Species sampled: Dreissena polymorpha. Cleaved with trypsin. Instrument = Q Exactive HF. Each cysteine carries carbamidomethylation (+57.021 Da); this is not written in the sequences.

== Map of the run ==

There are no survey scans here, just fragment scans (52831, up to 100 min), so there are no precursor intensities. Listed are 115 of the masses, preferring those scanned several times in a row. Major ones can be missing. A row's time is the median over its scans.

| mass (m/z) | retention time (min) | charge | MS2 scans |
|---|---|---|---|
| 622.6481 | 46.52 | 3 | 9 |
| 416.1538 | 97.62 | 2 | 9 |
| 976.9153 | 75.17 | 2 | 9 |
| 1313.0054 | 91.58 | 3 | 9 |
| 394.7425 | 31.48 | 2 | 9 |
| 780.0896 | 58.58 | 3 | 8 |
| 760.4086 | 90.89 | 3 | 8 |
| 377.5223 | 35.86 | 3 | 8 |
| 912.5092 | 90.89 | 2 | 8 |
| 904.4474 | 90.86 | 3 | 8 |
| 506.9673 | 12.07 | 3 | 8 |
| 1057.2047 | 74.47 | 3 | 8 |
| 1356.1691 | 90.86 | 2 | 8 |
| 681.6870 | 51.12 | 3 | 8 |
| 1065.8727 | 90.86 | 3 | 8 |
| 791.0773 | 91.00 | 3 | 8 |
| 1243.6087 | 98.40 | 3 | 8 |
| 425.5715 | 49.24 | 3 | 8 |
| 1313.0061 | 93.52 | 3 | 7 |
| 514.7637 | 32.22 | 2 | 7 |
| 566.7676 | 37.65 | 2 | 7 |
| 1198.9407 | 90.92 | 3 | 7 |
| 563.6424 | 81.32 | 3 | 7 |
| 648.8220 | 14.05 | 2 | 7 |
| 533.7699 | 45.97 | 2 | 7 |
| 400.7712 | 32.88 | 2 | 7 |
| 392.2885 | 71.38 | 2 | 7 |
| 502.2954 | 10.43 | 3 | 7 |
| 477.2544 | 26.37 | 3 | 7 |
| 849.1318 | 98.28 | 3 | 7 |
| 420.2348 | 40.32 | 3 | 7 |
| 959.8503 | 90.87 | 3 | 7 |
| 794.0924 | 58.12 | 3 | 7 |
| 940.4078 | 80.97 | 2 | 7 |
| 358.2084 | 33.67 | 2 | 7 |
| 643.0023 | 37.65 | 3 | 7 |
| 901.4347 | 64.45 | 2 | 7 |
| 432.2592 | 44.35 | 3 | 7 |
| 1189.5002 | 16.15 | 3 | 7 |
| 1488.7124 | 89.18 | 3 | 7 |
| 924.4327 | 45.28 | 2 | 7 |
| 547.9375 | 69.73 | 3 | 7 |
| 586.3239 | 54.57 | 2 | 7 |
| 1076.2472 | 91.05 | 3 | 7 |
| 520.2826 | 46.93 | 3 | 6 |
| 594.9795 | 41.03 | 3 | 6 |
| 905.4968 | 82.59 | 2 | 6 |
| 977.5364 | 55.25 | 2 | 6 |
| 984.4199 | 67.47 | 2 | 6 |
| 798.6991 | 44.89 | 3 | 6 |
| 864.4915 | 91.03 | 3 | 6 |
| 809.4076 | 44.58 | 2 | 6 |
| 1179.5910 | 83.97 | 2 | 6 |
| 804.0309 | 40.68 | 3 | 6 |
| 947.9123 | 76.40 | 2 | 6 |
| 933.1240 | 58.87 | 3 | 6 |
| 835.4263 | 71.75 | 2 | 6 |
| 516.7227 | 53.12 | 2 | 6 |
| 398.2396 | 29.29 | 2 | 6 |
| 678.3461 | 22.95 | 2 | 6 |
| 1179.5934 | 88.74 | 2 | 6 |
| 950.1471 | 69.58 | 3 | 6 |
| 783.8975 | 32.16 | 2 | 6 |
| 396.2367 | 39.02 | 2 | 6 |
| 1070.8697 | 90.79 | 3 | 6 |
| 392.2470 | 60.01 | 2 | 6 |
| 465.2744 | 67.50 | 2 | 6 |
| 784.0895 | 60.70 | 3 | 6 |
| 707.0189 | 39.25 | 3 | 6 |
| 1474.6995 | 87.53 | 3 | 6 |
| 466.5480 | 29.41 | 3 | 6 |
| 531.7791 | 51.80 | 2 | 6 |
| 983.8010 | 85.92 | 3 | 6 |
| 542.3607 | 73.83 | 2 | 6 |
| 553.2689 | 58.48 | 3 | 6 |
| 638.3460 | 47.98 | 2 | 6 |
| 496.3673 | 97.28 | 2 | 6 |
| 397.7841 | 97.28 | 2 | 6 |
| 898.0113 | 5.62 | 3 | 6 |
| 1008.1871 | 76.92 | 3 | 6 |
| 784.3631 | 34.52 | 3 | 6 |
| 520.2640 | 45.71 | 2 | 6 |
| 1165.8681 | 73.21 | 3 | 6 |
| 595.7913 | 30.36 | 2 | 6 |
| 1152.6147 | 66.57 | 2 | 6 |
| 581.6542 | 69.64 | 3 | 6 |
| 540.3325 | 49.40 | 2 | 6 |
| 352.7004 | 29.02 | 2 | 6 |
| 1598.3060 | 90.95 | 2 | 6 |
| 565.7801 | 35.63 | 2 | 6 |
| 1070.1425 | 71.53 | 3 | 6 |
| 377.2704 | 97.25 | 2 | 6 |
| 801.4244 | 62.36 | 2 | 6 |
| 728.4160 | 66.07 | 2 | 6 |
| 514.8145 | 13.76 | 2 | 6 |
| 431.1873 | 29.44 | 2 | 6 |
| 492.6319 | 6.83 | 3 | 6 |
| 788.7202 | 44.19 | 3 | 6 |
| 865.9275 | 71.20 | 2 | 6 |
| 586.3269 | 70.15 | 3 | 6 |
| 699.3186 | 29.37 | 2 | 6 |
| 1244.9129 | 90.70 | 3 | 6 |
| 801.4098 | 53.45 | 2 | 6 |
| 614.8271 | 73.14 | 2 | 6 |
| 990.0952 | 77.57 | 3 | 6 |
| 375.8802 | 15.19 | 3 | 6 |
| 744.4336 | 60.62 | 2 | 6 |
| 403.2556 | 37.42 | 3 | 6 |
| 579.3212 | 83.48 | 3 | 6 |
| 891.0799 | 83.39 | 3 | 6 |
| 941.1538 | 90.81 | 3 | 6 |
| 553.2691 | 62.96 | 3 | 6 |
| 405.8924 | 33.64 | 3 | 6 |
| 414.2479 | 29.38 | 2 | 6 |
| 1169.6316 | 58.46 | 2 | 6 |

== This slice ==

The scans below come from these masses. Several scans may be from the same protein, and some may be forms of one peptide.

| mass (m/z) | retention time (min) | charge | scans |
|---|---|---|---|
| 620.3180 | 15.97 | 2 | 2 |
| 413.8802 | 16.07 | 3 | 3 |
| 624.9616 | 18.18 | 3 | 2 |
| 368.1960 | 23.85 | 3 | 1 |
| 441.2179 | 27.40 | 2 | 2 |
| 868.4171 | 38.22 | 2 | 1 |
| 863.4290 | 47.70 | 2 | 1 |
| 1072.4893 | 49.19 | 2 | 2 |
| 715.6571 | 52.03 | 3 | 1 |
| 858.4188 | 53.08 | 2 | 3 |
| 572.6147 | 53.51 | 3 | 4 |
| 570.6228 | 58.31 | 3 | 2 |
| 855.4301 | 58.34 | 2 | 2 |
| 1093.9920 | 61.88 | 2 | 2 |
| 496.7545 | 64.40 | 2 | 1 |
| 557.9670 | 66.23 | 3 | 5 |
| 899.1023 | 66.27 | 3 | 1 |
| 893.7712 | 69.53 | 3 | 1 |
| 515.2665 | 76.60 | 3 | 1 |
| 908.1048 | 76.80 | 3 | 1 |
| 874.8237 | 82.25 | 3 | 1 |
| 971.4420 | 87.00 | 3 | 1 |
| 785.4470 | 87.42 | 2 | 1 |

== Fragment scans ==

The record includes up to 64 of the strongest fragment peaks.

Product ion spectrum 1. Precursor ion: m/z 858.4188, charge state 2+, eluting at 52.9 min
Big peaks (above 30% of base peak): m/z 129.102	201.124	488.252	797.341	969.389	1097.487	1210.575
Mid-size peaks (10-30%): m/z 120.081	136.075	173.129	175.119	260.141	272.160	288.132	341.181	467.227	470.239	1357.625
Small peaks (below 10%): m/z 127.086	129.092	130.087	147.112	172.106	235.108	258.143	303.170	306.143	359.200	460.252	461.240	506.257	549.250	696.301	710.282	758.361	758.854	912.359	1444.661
Candidate sequences:
- SLASFIKGDTGGDYER [high, 99%]
From: Annexin (DPMN_055249, A0A9D4HQH4)
Ions assigned: 120.081 (imm(F)); 136.075 (imm(Y)); 173.129 (a2); 175.119 (y1); 201.124 (b2); 235.108 (int. SF); 272.160 (b3); 288.132 (int. ASF-H2O); 306.143 (int. ASF); 341.181 (b4-H2O); 460.252 (b9(2+)); 467.227 (y3); 488.252 (b5-H2O); 506.257 (b5); 549.250 (y10(2+)); 696.301 (y6); 758.361 (y14(2+)); 797.341 (y7); 912.359 (y8); 969.389 (y9); 1097.487 (y10); 1210.575 (y11); 1357.625 (y12); 1444.661 (y13)

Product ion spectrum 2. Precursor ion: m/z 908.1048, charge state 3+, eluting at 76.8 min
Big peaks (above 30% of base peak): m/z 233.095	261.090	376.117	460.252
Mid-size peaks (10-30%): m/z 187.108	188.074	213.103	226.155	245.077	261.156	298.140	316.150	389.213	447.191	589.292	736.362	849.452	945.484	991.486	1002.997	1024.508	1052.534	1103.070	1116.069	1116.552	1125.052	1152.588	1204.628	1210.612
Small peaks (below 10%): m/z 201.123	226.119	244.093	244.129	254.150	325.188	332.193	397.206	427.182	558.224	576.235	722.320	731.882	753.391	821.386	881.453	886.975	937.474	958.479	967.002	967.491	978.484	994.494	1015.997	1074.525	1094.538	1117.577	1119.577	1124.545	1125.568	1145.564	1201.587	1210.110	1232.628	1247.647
Candidate sequences:
- MEDVTVDGALADREAK[+43.0058]ELFEAGANK [medium, 65%]
From: Annexin (DPMN_055249, A0A9D4HQH4), if the peptide is right
Ions assigned: 201.123 (int. VT); 233.095 (a2); 244.093 (int. DGA); 244.129 (y2-NH3); 245.077 (int. ED); 261.090 (b2); 261.156 (y2); 298.140 (int. DVT-H2O); 316.150 (int. DVT); 332.193 (y3); 376.117 (b3); 389.213 (y4); 460.252 (y5); 558.224 (b5-H2O); 576.235 (b5); 589.292 (y6); 736.362 (y7); 753.391 (y13(2+)); 849.452 (y8); 958.479 (y18-NH3(2+)); 967.002 (y18(2+)); 978.484 (y9); 1015.997 (y19-NH3(2+)); 1024.508 (y19(2+)); 1116.069 (y21-NH3(2+)); 1124.545 (y21(2+)); 1125.052 (y21(2+) isotope)

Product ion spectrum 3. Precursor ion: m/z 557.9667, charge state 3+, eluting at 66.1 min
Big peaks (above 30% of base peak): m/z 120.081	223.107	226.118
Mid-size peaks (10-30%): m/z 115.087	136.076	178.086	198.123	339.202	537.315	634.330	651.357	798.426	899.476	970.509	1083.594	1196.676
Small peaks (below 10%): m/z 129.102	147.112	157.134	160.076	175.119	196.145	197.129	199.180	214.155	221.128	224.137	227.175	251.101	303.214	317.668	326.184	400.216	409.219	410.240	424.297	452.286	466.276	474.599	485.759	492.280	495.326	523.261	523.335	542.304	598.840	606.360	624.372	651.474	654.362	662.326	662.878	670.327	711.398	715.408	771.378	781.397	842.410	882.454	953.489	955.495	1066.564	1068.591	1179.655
Candidate sequences:
- SYPQLLATFNAYRK [high, 99%]
From: Annexin (DPMN_055249, A0A9D4HQH4)
Ions assigned: 120.081 (imm(F)); 129.102 (y1-H2O); 136.076 (imm(Y)); 147.112 (y1); 198.123 (int. PQ-CO); 199.180 (int. LL-CO); 223.107 (a2); 226.118 (int. PQ); 227.175 (int. LL); 251.101 (b2); 303.214 (y2); 317.668 (y5-NH3(2+)); 326.184 (y5(2+)); 339.202 (int. PQL); 452.286 (int. PQLL); 466.276 (y3); 474.599 (y12(3+)); 485.759 (y8(2+)); 537.315 (y4); 542.304 (y9(2+)); 598.840 (y10(2+)); 624.372 (int. PQLLAT); 634.330 (y5-NH3); 651.357 (y5); 654.362 (y11-NH3(2+)); 662.878 (y11(2+)); 711.398 (y12(2+)); 781.397 (y6-NH3); 798.426 (y6); 882.454 (y7-NH3); 899.476 (y7); 953.489 (y8-NH3); 970.509 (y8); 1066.564 (y9-NH3); 1083.594 (y9); 1179.655 (y10-NH3); 1196.676 (y10)

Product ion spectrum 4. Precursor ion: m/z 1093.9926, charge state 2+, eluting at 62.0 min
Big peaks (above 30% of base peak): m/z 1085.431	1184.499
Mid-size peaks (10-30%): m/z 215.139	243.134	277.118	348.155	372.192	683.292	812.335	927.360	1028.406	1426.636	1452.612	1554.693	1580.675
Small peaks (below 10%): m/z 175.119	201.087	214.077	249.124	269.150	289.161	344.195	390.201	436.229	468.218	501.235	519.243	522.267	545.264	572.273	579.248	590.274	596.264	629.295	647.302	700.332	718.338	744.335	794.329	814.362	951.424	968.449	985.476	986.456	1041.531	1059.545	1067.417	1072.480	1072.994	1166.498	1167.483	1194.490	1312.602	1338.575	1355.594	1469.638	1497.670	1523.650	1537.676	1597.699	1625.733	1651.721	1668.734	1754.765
Candidate sequences:
- ELFEAGANK[+43.0058]VGTDESCFNR [fairly high, 90%]
From: Annexin (DPMN_055249, A0A9D4HQH4)
Ions assigned: 175.119 (y1); 201.087 (int. EA); 215.139 (a2); 243.134 (b2); 249.124 (int. FE-CO); 277.118 (int. FE); 289.161 (y2); 348.155 (int. FEA); 372.192 (b3-H2O); 390.201 (b3); 436.229 (y3); 501.235 (b4-H2O); 519.243 (b4); 572.273 (b5-H2O); 590.274 (b5); 596.264 (y4); 629.295 (b6-H2O); 647.302 (b6); 683.292 (y5); 700.332 (b7-H2O); 718.338 (b7); 744.335 (b14-NH3(2+)); 794.329 (y6-H2O); 812.335 (y6); 927.360 (y7); 985.476 (b9-H2O); 986.456 (b9-NH3); 1028.406 (y8); 1067.417 (y9-H2O); 1085.431 (y9); 1184.499 (y10); 1338.575 (y11-NH3); 1355.594 (y11); 1452.612 (y12-NH3); 1469.638 (y12); 1523.650 (y13-NH3); 1580.675 (y14-NH3); 1597.699 (y14); 1651.721 (y15-NH3); 1668.734 (y15)

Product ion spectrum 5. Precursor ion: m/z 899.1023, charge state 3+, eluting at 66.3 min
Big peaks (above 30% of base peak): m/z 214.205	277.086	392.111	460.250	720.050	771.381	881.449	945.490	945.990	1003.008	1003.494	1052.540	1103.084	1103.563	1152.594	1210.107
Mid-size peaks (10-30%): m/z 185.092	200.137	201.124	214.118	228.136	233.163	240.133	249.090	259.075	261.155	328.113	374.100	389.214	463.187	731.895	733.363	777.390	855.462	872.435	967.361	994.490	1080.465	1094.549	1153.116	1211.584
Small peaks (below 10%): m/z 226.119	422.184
Candidate sequences:
- M[+15.9949]EDVTVDGALADREAKELFEAGANK [fairly high, 90%]
From: Annexin (DPMN_055249, A0A9D4HQH4)
Ions assigned: 200.137 (int. AK); 201.124 (int. VT); 249.090 (a2); 259.075 (b2-H2O); 261.155 (y2); 277.086 (b2); 328.113 (b3-CH4SO); 374.100 (b3-H2O); 389.214 (y4); 392.111 (b3); 460.250 (y5); 945.490 (y18(2+)); 945.990 (y18(2+) isotope); 994.490 (y19-NH3(2+)); 1003.008 (y19(2+)); 1052.540 (y20(2+)); 1094.549 (y21-NH3(2+)); 1152.594 (y22(2+)); 1210.107 (y23(2+))

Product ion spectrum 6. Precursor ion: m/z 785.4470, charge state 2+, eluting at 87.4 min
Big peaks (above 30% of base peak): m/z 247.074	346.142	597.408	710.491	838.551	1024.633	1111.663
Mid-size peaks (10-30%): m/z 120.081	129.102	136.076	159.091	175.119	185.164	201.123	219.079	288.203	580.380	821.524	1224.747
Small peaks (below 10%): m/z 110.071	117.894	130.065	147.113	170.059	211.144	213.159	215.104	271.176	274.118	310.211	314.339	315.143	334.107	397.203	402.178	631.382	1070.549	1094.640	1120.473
Candidate sequences:
- MDVLSWQIPLVLR [high, 99%]
From: Uncharacterized protein (DPMN_127760, A0A9D4JZ33)
Ions assigned: 159.091 (imm(W)); 175.119 (y1); 185.164 (int. VL-CO); 201.123 (int. LS); 211.144 (int. IP); 213.159 (int. VL); 215.104 (int. DV); 219.079 (a2); 247.074 (b2); 271.176 (y2-NH3); 274.118 (int. SW); 288.203 (y2); 310.211 (int. PLV); 315.143 (int. WQ); 346.142 (b3); 402.178 (int. SWQ); 580.380 (y5-NH3); 597.408 (y5); 710.491 (y6); 821.524 (y7-NH3); 838.551 (y7); 1024.633 (y8); 1094.640 (y9-NH3); 1111.663 (y9); 1224.747 (y10)

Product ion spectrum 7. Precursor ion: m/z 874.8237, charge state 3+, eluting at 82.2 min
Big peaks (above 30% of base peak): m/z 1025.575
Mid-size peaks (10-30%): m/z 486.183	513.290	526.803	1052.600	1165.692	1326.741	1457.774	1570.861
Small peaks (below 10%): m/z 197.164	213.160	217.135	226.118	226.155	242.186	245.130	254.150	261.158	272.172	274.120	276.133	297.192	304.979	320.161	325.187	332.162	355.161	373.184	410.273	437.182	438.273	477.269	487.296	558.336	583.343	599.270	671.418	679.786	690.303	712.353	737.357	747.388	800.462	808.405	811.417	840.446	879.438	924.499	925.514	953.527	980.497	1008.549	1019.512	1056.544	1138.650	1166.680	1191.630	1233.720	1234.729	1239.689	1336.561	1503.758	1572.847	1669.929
Candidate sequences:
- KIPSDADILVIMSTIPQELASKPR [high, 99%]
From: Peptidase C14 caspase domain-containing protein (DPMN_159007, A0A9D4EMG6)
Ions assigned: 213.160 (int. LV); 217.135 (int. IM-CO); 226.118 (int. PQ); 226.155 (int. KP); 242.186 (b2); 245.130 (int. IM); 272.172 (y2); 332.162 (int. IMS); 355.161 (int. PQE); 477.269 (b9(2+)); 486.183 (int. PSDAD); 487.296 (y4); 513.290 (y9(2+)); 526.803 (b10(2+)); 558.336 (y5); 583.343 (b11(2+)); 599.270 (int. PSDADI); 671.418 (y6); 800.462 (y7); 840.446 (b8); 953.527 (b9); 1008.549 (y9-NH3); 1025.575 (y9); 1052.600 (b10); 1138.650 (y10); 1165.692 (b11); 1326.741 (y12); 1457.774 (y13); 1570.861 (y14); 1669.929 (y15)

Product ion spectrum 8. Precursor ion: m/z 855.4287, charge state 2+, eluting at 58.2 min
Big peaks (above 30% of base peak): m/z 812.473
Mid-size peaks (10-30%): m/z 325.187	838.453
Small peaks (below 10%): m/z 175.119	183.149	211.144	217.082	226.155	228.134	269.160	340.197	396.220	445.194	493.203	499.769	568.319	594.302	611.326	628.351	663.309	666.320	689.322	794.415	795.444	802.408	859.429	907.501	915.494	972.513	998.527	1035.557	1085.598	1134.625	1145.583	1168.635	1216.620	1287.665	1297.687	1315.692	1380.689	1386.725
Candidate sequences:
- SEIDMVQIKSEFQR [fairly high, 90%]
From: Annexin (DPMN_055249, A0A9D4HQH4)
Ions assigned: 175.119 (y1); 217.082 (b2); 445.194 (b4); 666.320 (y5); 794.415 (y6); 907.501 (y7); 1035.557 (y8); 1134.625 (y9); 1380.689 (y11)

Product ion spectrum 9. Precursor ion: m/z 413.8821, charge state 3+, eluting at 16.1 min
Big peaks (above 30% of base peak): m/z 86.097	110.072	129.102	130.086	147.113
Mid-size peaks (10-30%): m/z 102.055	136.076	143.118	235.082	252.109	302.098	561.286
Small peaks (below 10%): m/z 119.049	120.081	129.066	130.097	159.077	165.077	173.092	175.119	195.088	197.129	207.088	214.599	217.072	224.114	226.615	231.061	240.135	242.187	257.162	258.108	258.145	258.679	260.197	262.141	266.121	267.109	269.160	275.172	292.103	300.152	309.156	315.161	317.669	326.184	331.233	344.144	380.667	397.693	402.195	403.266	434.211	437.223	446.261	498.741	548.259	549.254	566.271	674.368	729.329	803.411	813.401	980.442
Candidate sequences:
- NHGKEIDDAIK [high, 99%]
From: Annexin (DPMN_055249, A0A9D4HQH4)
Ions assigned: 86.097 (imm(L/I)); 102.055 (imm(E)); 110.072 (imm(H)); 129.102 (y1-H2O); 130.086 (y1-NH3); 147.113 (y1); 195.088 (int. HG); 224.114 (a2); 231.061 (int. DD); 235.082 (b2-NH3); 240.135 (int. KE-H2O); 242.187 (y2-H2O); 252.109 (b2); 258.145 (int. KE); 260.197 (y2); 292.103 (b3-NH3); 302.098 (int. DDA); 331.233 (y3); 344.144 (int. IDD); 397.693 (b7(2+)); 437.223 (b4); 446.261 (y4); 548.259 (b5-H2O); 561.286 (y5); 566.271 (b5); 674.368 (y6); 803.411 (y7); 980.442 (b9)

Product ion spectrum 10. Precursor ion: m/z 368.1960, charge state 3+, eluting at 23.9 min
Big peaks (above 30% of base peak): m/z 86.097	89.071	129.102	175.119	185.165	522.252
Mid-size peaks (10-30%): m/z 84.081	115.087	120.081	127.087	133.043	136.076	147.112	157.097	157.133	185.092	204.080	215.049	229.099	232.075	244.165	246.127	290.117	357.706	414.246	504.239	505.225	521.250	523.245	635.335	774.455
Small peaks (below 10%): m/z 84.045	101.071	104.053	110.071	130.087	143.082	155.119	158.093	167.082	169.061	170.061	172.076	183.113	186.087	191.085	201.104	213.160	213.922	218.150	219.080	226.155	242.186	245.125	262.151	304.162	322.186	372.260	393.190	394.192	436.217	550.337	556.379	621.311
Candidate sequences:
- ACPSMALKPK [high, 99%]
From: Peptidase C14 caspase domain-containing protein (DPMN_159007, A0A9D4EMG6)
Ions assigned: 84.081 (imm(K-NH3)); 86.097 (imm(L/I)); 104.053 (imm(M)); 129.102 (y1-H2O); 130.087 (y1-NH3); 133.043 (imm(C(cam))); 147.112 (y1); 204.080 (a2); 226.155 (y2-H2O); 232.075 (b2); 244.165 (y2); 290.117 (int. SMA); 372.260 (y3); 556.379 (y5); 774.455 (y7)

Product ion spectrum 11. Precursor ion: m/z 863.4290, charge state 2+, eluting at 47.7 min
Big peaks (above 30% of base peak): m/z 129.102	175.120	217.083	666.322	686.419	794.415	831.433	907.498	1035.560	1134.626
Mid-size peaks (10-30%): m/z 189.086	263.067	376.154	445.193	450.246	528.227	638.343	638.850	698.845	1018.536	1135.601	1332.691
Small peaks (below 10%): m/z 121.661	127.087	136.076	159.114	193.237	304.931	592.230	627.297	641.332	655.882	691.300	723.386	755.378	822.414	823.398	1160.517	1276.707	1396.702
Against scan 8, this peptide measures about 16.00 Da heavier. Shared peaks include that scan's b2, b4, y1, y5, y6, y7, y8 and y9. Moved by the same mass: scan 8's y11 to 1396.702.
Candidate sequences:
- SEIDM[+15.9949]VQIKSEFQR [high, 99%]
From: Annexin (DPMN_055249, A0A9D4HQH4)
Ions assigned: 175.120 (y1); 189.086 (a2); 217.083 (b2); 263.067 (int. DM[+15.9949]); 376.154 (int. IDM[+15.9949]); 445.193 (b4); 450.246 (y3); 528.227 (b5-CH4SO); 592.230 (b5); 627.297 (b6-CH4SO); 641.332 (y10(2+)); 666.322 (y5); 691.300 (b6); 698.845 (y11(2+)); 794.415 (y6); 831.433 (p-CH4SO(2+)); 907.498 (y7); 1018.536 (y8-NH3); 1035.560 (y8); 1134.626 (y9); 1332.691 (y11-CH4SO); 1396.702 (y11)

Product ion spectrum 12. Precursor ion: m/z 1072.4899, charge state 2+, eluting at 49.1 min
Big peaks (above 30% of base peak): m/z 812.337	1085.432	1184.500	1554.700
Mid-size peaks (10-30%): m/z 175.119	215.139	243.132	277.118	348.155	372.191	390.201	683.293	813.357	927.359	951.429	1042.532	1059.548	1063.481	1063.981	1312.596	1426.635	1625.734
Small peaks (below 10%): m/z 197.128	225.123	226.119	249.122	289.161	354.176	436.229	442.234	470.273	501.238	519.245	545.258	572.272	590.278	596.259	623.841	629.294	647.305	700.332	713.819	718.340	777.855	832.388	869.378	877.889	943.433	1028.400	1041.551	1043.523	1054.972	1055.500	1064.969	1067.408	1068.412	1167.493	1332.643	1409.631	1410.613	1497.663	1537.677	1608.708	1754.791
Compared with scan 4, the neutral mass is about 43.01 Da lighter. The peaks in common include that scan's y3, y4, y5, y6, y7, y8, y9 and y10. Moved by the same mass: that scan's y11 to 1312.596, y12 to 1426.635, y14 to 1554.700, y15 to 1625.734.
Candidate sequences:
- ELFEAGANKVGTDESCFNR [high, 99%]
From: Annexin (DPMN_055249, A0A9D4HQH4)
Ions assigned: 175.119 (y1); 215.139 (a2); 225.123 (b2-H2O); 243.132 (b2); 249.122 (int. FE-CO); 277.118 (int. FE); 289.161 (y2); 348.155 (int. FEA); 372.191 (b3-H2O); 390.201 (b3); 436.229 (y3); 501.238 (b4-H2O); 519.245 (b4); 572.272 (b5-H2O); 590.278 (b5); 596.259 (y4); 629.294 (b6-H2O); 647.305 (b6); 683.293 (y5); 700.332 (b7-H2O); 713.819 (y12(2+)); 718.340 (b7); 777.855 (y14(2+)); 812.337 (y6); 832.388 (b8); 869.378 (y16-NH3(2+)); 877.889 (y16(2+)); 927.359 (y7); 951.429 (y17(2+)); 1028.400 (y8); 1041.551 (b10-H2O); 1042.532 (b10-NH3); 1059.548 (b10); 1063.481 (p-H2O(2+)); 1063.981 (p-NH3(2+)); 1067.408 (y9-H2O); 1068.412 (y9-NH3); 1085.432 (y9); 1184.500 (y10); 1312.596 (y11); 1332.643 (b13); 1409.631 (y12-NH3); 1426.635 (y12); 1497.663 (y13); 1537.677 (y14-NH3); 1554.700 (y14); 1608.708 (y15-NH3); 1625.734 (y15); 1754.791 (y16)

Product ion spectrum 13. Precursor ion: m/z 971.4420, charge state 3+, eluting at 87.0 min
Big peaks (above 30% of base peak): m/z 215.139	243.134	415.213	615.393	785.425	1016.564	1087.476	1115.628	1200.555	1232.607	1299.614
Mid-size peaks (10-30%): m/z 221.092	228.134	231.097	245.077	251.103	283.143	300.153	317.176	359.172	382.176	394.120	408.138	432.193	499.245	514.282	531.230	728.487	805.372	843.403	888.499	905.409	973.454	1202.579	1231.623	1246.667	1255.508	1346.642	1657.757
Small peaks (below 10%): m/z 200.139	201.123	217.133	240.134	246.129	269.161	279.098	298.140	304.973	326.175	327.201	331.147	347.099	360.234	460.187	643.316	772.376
Candidate sequences:
- IEGCIAGFDEYMNLVLDEAEEVHMK [high, 99%]
From: Small nuclear ribonucleoprotein E (DPMN_046384, A0A9D4D7P3)
Ions assigned: 215.139 (a2); 243.134 (b2); 300.153 (b3); 327.201 (int. NLV); 347.099 (int. EGC); 359.172 (int. MNL); 408.138 (int. DEY); 415.213 (y3); 432.193 (a4); 460.187 (b4); 514.282 (y4); 643.316 (y5); 772.376 (y6); 843.403 (y7); 1087.476 (y9); 1200.555 (y10); 1255.508 (b11); 1299.614 (y11)

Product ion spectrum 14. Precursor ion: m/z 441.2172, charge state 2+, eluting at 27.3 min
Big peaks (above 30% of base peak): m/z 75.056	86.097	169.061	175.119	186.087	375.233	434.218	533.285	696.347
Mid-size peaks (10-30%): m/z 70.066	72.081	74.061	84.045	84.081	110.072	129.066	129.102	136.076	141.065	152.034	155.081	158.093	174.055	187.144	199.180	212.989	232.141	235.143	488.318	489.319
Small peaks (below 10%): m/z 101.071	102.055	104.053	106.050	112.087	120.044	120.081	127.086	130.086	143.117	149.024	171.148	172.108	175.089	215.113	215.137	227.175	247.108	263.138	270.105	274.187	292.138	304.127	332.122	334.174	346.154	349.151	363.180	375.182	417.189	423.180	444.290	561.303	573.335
Candidate sequences:
- GQYVAMGR [high, 99%]
From: Uncharacterized protein (DPMN_045064, A0A9D4HX05)
Ions assigned: 72.081 (imm(V)); 84.045 (imm(Q-NH3)); 101.071 (imm(Q)); 104.053 (imm(M)); 112.087 (imm(R-NH3)); 136.076 (imm(Y)); 158.093 (a2); 169.061 (b2-NH3); 175.119 (y1); 186.087 (b2); 215.113 (y2-NH3); 232.141 (y2); 332.122 (b3-NH3); 334.174 (int. YVA); 346.154 (y3-NH3); 349.151 (b3); 363.180 (y3); 417.189 (y4-NH3); 434.218 (y4); 533.285 (y5); 696.347 (y6)

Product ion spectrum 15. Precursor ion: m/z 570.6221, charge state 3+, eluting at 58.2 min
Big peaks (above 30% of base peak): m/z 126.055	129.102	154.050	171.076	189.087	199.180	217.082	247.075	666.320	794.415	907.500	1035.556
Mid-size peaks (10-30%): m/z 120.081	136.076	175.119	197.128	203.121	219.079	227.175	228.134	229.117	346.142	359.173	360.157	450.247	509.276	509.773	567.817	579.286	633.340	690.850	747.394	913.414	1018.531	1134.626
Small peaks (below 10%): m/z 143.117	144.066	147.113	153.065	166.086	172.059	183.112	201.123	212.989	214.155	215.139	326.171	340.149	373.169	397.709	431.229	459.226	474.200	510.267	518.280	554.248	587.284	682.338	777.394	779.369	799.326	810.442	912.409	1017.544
The same neutral mass as scan 8, at another charge and at about the same time. Recurring here: that scan's b2, y1, y5, y6, y7, y8 and y9.
Candidate sequences:
- SEIDMVQIKSEFQR [high, 99%]
From: Annexin (DPMN_055249, A0A9D4HQH4)
Ions assigned: 120.081 (imm(F)); 175.119 (y1); 189.087 (a2); 201.123 (int. ID-CO); 217.082 (b2); 219.079 (int. DM-CO); 228.134 (int. VQ); 229.117 (int. ID); 247.075 (int. DM); 346.142 (int. DMV); 359.173 (int. MVQ); 360.157 (int. IDM); 397.709 (y6(2+)); 450.247 (y3); 459.226 (int. IDMV); 474.200 (int. DMVQ); 509.276 (y8-H2O(2+)); 509.773 (y8-NH3(2+)); 518.280 (y8(2+)); 567.817 (y9(2+)); 579.286 (y4); 633.340 (y10(2+)); 666.320 (y5); 682.338 (y11-NH3(2+)); 690.850 (y11(2+)); 747.394 (y12(2+)); 777.394 (y6-NH3); 794.415 (y6); 907.500 (y7); 1017.544 (y8-H2O); 1018.531 (y8-NH3); 1035.556 (y8); 1134.626 (y9)

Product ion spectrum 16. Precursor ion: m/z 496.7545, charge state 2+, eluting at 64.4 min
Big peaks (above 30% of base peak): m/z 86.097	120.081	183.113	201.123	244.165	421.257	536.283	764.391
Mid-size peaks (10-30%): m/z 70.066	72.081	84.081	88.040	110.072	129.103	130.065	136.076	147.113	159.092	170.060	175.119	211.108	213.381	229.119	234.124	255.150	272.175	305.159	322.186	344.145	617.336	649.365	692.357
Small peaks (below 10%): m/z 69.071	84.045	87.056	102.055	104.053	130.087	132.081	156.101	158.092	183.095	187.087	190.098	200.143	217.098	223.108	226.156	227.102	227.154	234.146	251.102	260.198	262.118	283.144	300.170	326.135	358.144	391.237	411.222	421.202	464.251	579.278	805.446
Candidate sequences:
- EVDIDVFR [high, 99%]
From: Peptidase C14 caspase domain-containing protein (DPMN_159007, A0A9D4EMG6)
Ions assigned: 72.081 (imm(V)); 84.045 (imm(E-H2O)); 86.097 (imm(L/I)); 88.040 (imm(D)); 102.055 (a1); 120.081 (imm(F)); 158.092 (y1-NH3); 175.119 (y1); 201.123 (a2); 211.108 (b2-H2O); 229.119 (b2); 305.159 (y2-NH3); 322.186 (y2); 326.135 (b3-H2O); 344.145 (b3); 421.257 (y3); 536.283 (y4); 649.365 (y5); 764.391 (y6)

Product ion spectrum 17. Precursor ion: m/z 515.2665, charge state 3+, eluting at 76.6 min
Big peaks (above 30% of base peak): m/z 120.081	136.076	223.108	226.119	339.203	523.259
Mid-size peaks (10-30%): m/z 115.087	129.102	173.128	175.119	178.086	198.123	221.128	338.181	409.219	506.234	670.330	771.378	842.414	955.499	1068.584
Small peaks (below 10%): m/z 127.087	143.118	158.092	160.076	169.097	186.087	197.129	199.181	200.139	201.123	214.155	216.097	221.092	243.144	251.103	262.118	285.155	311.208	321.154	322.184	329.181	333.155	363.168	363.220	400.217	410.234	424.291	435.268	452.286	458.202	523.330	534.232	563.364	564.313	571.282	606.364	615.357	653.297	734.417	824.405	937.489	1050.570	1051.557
Compared with scan 3, the neutral mass is about 128.10 Da lighter. The peaks in common include that scan's b2. Moved by the same mass: scan 3's y2 to 175.119 (y1 here), y3 to 338.181 (y2 here), y4 to 409.219 (y3 here), y5 to 523.259 (y4 here), y6 to 670.330 (y5 here).
Candidate sequences:
- SYPQLLATFNAYR [high, 99%]
From: Annexin (DPMN_055249, A0A9D4HQH4)
Ions assigned: 120.081 (imm(F)); 136.076 (imm(Y)); 158.092 (y1-NH3); 175.119 (y1); 186.087 (int. NA); 198.123 (int. PQ-CO); 223.108 (a2); 226.119 (int. PQ); 251.103 (b2); 262.118 (int. FN); 321.154 (y2-NH3); 333.155 (int. FNA); 338.181 (y2); 339.203 (int. PQL); 363.168 (int. TFN); 409.219 (y3); 452.286 (int. PQLL); 458.202 (b4-H2O); 506.234 (y4-NH3); 523.259 (y4); 571.282 (b5-H2O); 653.297 (y5-NH3); 670.330 (y5); 771.378 (y6); 824.405 (y7-H2O); 842.414 (y7); 937.489 (y8-H2O); 955.499 (y8); 1050.570 (y9-H2O); 1051.557 (y9-NH3); 1068.584 (y9)

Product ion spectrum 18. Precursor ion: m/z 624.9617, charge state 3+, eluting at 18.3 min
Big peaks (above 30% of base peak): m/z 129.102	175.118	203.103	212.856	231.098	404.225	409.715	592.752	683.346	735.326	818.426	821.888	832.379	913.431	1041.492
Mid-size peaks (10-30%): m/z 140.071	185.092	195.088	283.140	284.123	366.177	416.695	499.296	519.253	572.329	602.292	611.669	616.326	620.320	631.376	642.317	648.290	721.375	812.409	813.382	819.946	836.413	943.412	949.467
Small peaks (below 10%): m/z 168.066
Candidate sequences:
- TETNRPVDQPSEDSAAR [high, 99%]
From: a variant or close relative of Peptidase C14 caspase domain-containing protein (DPMN_159007, A0A9D4EMG6)
Ions assigned: 175.118 (y1); 185.092 (int. PS); 203.103 (a2); 231.098 (b2); 404.225 (y4); 416.695 (y8(2+)); 519.253 (y5); 602.292 (b5); 648.290 (y6); 735.326 (y7); 813.382 (y15-NH3(2+)); 821.888 (y15(2+)); 832.379 (y8); 913.431 (b8); 943.412 (y9-NH3); 1041.492 (b9)

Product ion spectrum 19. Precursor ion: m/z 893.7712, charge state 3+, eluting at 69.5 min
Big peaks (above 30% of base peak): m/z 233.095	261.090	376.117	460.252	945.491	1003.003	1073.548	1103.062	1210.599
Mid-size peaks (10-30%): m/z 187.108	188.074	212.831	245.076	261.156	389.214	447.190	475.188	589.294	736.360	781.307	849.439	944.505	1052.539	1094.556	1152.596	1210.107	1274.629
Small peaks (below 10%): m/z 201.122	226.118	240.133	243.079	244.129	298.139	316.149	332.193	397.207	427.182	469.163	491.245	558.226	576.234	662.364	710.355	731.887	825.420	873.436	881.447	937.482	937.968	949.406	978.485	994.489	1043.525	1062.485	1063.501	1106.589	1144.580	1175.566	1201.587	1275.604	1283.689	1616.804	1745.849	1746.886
Against scan 5, this peptide measures about 15.99 Da lighter. The peaks in common include that scan's y2, y4, y5, y18(2+), y19(2+), y20(2+), y22(2+) and y23(2+). Moved by the same mass: scan 5's b2 to 261.090, b3 to 376.117.
Candidate sequences:
- MEDVTVDGALADREAKELFEAGANK [high, 99%]
From: Annexin (DPMN_055249, A0A9D4HQH4)
Ions assigned: 201.122 (int. VT); 233.095 (a2); 243.079 (b2-H2O); 244.129 (y2-NH3); 245.076 (int. ED); 261.090 (b2); 261.156 (y2); 298.139 (int. DVT-H2O); 316.149 (int. DVT); 332.193 (y3); 376.117 (b3); 389.214 (y4); 447.190 (a4); 460.252 (y5); 475.188 (b4); 558.226 (b5-H2O); 576.234 (b5); 589.294 (y6); 731.887 (y13(2+)); 736.360 (y7); 849.439 (y8); 945.491 (y18(2+)); 978.485 (y9); 994.489 (y19-NH3(2+)); 1003.003 (y19(2+)); 1043.525 (y20-H2O(2+)); 1052.539 (y20(2+)); 1094.556 (y21-NH3(2+)); 1103.062 (y21(2+)); 1106.589 (y10); 1152.596 (y22(2+)); 1201.587 (y23-NH3(2+)); 1210.107 (y23(2+)); 1210.599 (y23(2+) isotope); 1274.629 (y24(2+))

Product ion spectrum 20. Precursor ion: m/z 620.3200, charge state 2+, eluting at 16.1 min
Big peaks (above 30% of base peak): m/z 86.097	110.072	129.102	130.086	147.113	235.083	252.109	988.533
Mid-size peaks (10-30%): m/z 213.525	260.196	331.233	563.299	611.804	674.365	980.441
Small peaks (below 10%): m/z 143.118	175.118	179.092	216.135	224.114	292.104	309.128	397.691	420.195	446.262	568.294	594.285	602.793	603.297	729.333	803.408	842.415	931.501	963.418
Same neutral mass as scan 9, in a different charge state and at about the same time. The peaks in common include that scan's b7(2+), b9, y1, y2, y3, y4, y6 and y7.
Candidate sequences:
- NHGKEIDDAIK [high, 99%]
From: Annexin (DPMN_055249, A0A9D4HQH4)
Ions assigned: 86.097 (imm(L/I)); 110.072 (imm(H)); 129.102 (y1-H2O); 130.086 (y1-NH3); 147.113 (y1); 224.114 (a2); 235.083 (b2-NH3); 252.109 (b2); 260.196 (y2); 292.104 (b3-NH3); 309.128 (b3); 331.233 (y3); 397.691 (b7(2+)); 420.195 (b4-NH3); 446.262 (y4); 563.299 (y10(2+)); 611.804 (p-NH3(2+)); 674.365 (y6); 803.408 (y7); 931.501 (y8); 963.418 (b9-NH3); 980.441 (b9); 988.533 (y9)

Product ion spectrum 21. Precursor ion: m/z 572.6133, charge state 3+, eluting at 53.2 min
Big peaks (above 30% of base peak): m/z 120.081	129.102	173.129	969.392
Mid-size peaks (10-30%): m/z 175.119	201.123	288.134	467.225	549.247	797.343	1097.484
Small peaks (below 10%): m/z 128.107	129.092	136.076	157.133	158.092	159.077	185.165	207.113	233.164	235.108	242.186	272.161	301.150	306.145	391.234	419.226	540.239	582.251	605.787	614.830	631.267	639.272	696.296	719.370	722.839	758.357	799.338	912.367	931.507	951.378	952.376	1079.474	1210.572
The same neutral mass as scan 1, in a different charge state and at about the same time. Shared peaks include that scan's y6, y7, y8, y9, y10, y10(2+), y11 and y14(2+).
Candidate sequences:
- SLASFIKGDTGGDYER [high, 99%]
From: Annexin (DPMN_055249, A0A9D4HQH4)
Ions assigned: 120.081 (imm(F)); 136.076 (imm(Y)); 158.092 (y1-NH3); 159.077 (int. AS); 173.129 (a2); 175.119 (y1); 201.123 (b2); 207.113 (int. SF-CO); 235.108 (int. SF); 242.186 (int. IK); 272.161 (b3); 288.134 (int. ASF-H2O); 301.150 (int. KGD); 306.145 (int. ASF); 419.226 (int. LASF); 467.225 (y3); 540.239 (y10-H2O(2+)); 549.247 (y10(2+)); 582.251 (y4); 605.787 (y11(2+)); 639.272 (y5); 696.296 (y6); 722.839 (y13(2+)); 758.357 (y14(2+)); 797.343 (y7); 912.367 (y8); 951.378 (y9-H2O); 952.376 (y9-H2O isotope); 969.392 (y9); 1079.474 (y10-H2O); 1097.484 (y10); 1210.572 (y11)

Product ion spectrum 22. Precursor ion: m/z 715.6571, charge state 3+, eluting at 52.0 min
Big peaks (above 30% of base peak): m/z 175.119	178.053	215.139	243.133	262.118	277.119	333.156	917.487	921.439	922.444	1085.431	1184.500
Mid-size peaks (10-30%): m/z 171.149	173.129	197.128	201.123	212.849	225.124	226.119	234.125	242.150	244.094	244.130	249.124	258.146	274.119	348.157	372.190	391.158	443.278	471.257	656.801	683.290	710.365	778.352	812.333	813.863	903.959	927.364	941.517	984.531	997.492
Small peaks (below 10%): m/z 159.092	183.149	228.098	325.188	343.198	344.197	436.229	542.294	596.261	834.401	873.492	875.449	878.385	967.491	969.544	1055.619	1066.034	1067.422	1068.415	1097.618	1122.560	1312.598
Compared with scan 12, the neutral mass is about 0.98 Da heavier. The peaks in common include scan 12's y3, y4, y5, y6, y7, y9, y10 and y11. Shifted by that mass, divided by the ion's charge: scan 12's y14(2+) to 778.352, y16(2+) to 878.385.
Candidate sequences:
- ELFEAGAN[+0.9840]KVGTDESCFNR [fairly high, 95%]
From: Annexin (DPMN_055249, A0A9D4HQH4)
Ions assigned: 175.119 (y1); 215.139 (a2); 225.124 (b2-H2O); 243.133 (b2); 244.094 (int. GAN[+0.9840]); 258.146 (int. VGT); 343.198 (int. N[+0.9840]KV); 348.157 (int. FEA); 372.190 (b3-H2O); 436.229 (y3); 596.261 (y4); 656.801 (y11(2+)); 683.290 (y5); 778.352 (y14(2+)); 812.333 (y6); 813.863 (y15(2+)); 878.385 (y16(2+)); 927.364 (y7); 1067.422 (y9-H2O); 1068.415 (y9-NH3); 1085.431 (y9); 1184.500 (y10); 1312.598 (y11)

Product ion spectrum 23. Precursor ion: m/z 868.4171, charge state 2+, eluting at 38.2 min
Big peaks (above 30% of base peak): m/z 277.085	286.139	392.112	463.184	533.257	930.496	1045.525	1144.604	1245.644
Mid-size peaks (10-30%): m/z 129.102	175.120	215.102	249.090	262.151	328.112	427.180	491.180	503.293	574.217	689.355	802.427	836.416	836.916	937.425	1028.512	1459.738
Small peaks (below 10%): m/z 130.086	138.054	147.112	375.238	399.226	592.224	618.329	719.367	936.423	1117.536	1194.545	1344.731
Candidate sequences:
- M[+15.9949]EDVTVDGALADREAK [fairly high, 90%]
From: Annexin (DPMN_055249, A0A9D4HQH4)
Ions assigned: 129.102 (y1-H2O); 130.086 (y1-NH3); 147.112 (y1); 215.102 (int. DV); 249.090 (a2); 277.085 (b2); 328.112 (b3-CH4SO); 392.112 (b3); 427.180 (b4-CH4SO); 463.184 (a4); 491.180 (b4); 503.293 (y4); 574.217 (b5-H2O); 592.224 (b5); 618.329 (y5); 689.355 (y6); 836.416 (p-CH4SO(2+)); 836.916 (p-CH4SO(2+) isotope); 930.496 (y9); 1028.512 (y10-NH3); 1045.525 (y10); 1144.604 (y11); 1245.644 (y12); 1459.738 (y14)

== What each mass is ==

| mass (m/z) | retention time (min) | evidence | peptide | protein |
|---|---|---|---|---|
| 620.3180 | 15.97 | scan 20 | NHGKEIDDAIK | Annexin (A0A9D4HQH4) |
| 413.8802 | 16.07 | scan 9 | NHGKEIDDAIK | Annexin (A0A9D4HQH4) |
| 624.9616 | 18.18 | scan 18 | TETNRPVDQPSEDSAAR | a variant or close relative of Peptidase C14 caspase domain-containing protein (A0A9D4EMG6) |
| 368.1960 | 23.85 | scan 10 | ACPSMALKPK | Peptidase C14 caspase domain-containing protein (A0A9D4EMG6) |
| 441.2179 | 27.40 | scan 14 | GQYVAMGR | Uncharacterized protein (A0A9D4HX05) |
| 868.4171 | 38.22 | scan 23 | M[+15.9949]EDVTVDGALADREAK | Annexin (A0A9D4HQH4) |
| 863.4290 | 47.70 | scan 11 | SEIDM[+15.9949]VQIKSEFQR | Annexin (A0A9D4HQH4) |
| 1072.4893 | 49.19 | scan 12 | ELFEAGANKVGTDESCFNR | Annexin (A0A9D4HQH4) |
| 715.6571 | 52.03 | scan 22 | ELFEAGAN[+0.9840]KVGTDESCFNR | Annexin (A0A9D4HQH4) |
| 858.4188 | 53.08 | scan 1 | SLASFIKGDTGGDYER | Annexin (A0A9D4HQH4) |
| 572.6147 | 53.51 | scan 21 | SLASFIKGDTGGDYER | Annexin (A0A9D4HQH4) |
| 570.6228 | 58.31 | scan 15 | SEIDMVQIKSEFQR | Annexin (A0A9D4HQH4) |
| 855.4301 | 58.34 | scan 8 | SEIDMVQIKSEFQR | Annexin (A0A9D4HQH4) |
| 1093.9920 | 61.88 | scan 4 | ELFEAGANK[+43.0058]VGTDESCFNR | Annexin (A0A9D4HQH4) |
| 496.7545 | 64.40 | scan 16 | EVDIDVFR | Peptidase C14 caspase domain-containing protein (A0A9D4EMG6) |
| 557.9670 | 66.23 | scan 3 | SYPQLLATFNAYRK | Annexin (A0A9D4HQH4) |
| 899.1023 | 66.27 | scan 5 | M[+15.9949]EDVTVDGALADREAKELFEAGANK | Annexin (A0A9D4HQH4) |
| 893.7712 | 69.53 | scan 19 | MEDVTVDGALADREAKELFEAGANK | Annexin (A0A9D4HQH4) |
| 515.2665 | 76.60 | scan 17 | SYPQLLATFNAYR | Annexin (A0A9D4HQH4) |
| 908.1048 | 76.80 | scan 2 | MEDVTVDGALADREAK[+43.0058]ELFEAGANK (uncertain) | Annexin (A0A9D4HQH4), if the peptide is right |
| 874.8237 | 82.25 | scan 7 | KIPSDADILVIMSTIPQELASKPR | Peptidase C14 caspase domain-containing protein (A0A9D4EMG6) |
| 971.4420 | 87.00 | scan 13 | IEGCIAGFDEYMNLVLDEAEEVHMK | Small nuclear ribonucleoprotein E (A0A9D4D7P3) |
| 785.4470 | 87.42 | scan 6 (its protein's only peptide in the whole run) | MDVLSWQIPLVLR | Uncharacterized protein (A0A9D4JZ33) (rests on one peptide) |

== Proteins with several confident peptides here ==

- Scans 1, 3, 4, 5, 8, 9, 11, 12, 15, 17, 19, 20, 21, 22 and 23: 8 peptides of Annexin (DPMN_055249, A0A9D4HQH4). These scans cover residues 162-196, 202-226, 277-290 and 295-310 of its 319 residues. Scan 2 may belong here too.
- Scans 7, 10, 16 and 18: 4 peptides of Peptidase C14 caspase domain-containing protein (DPMN_159007, A0A9D4EMG6) or of its close relatives.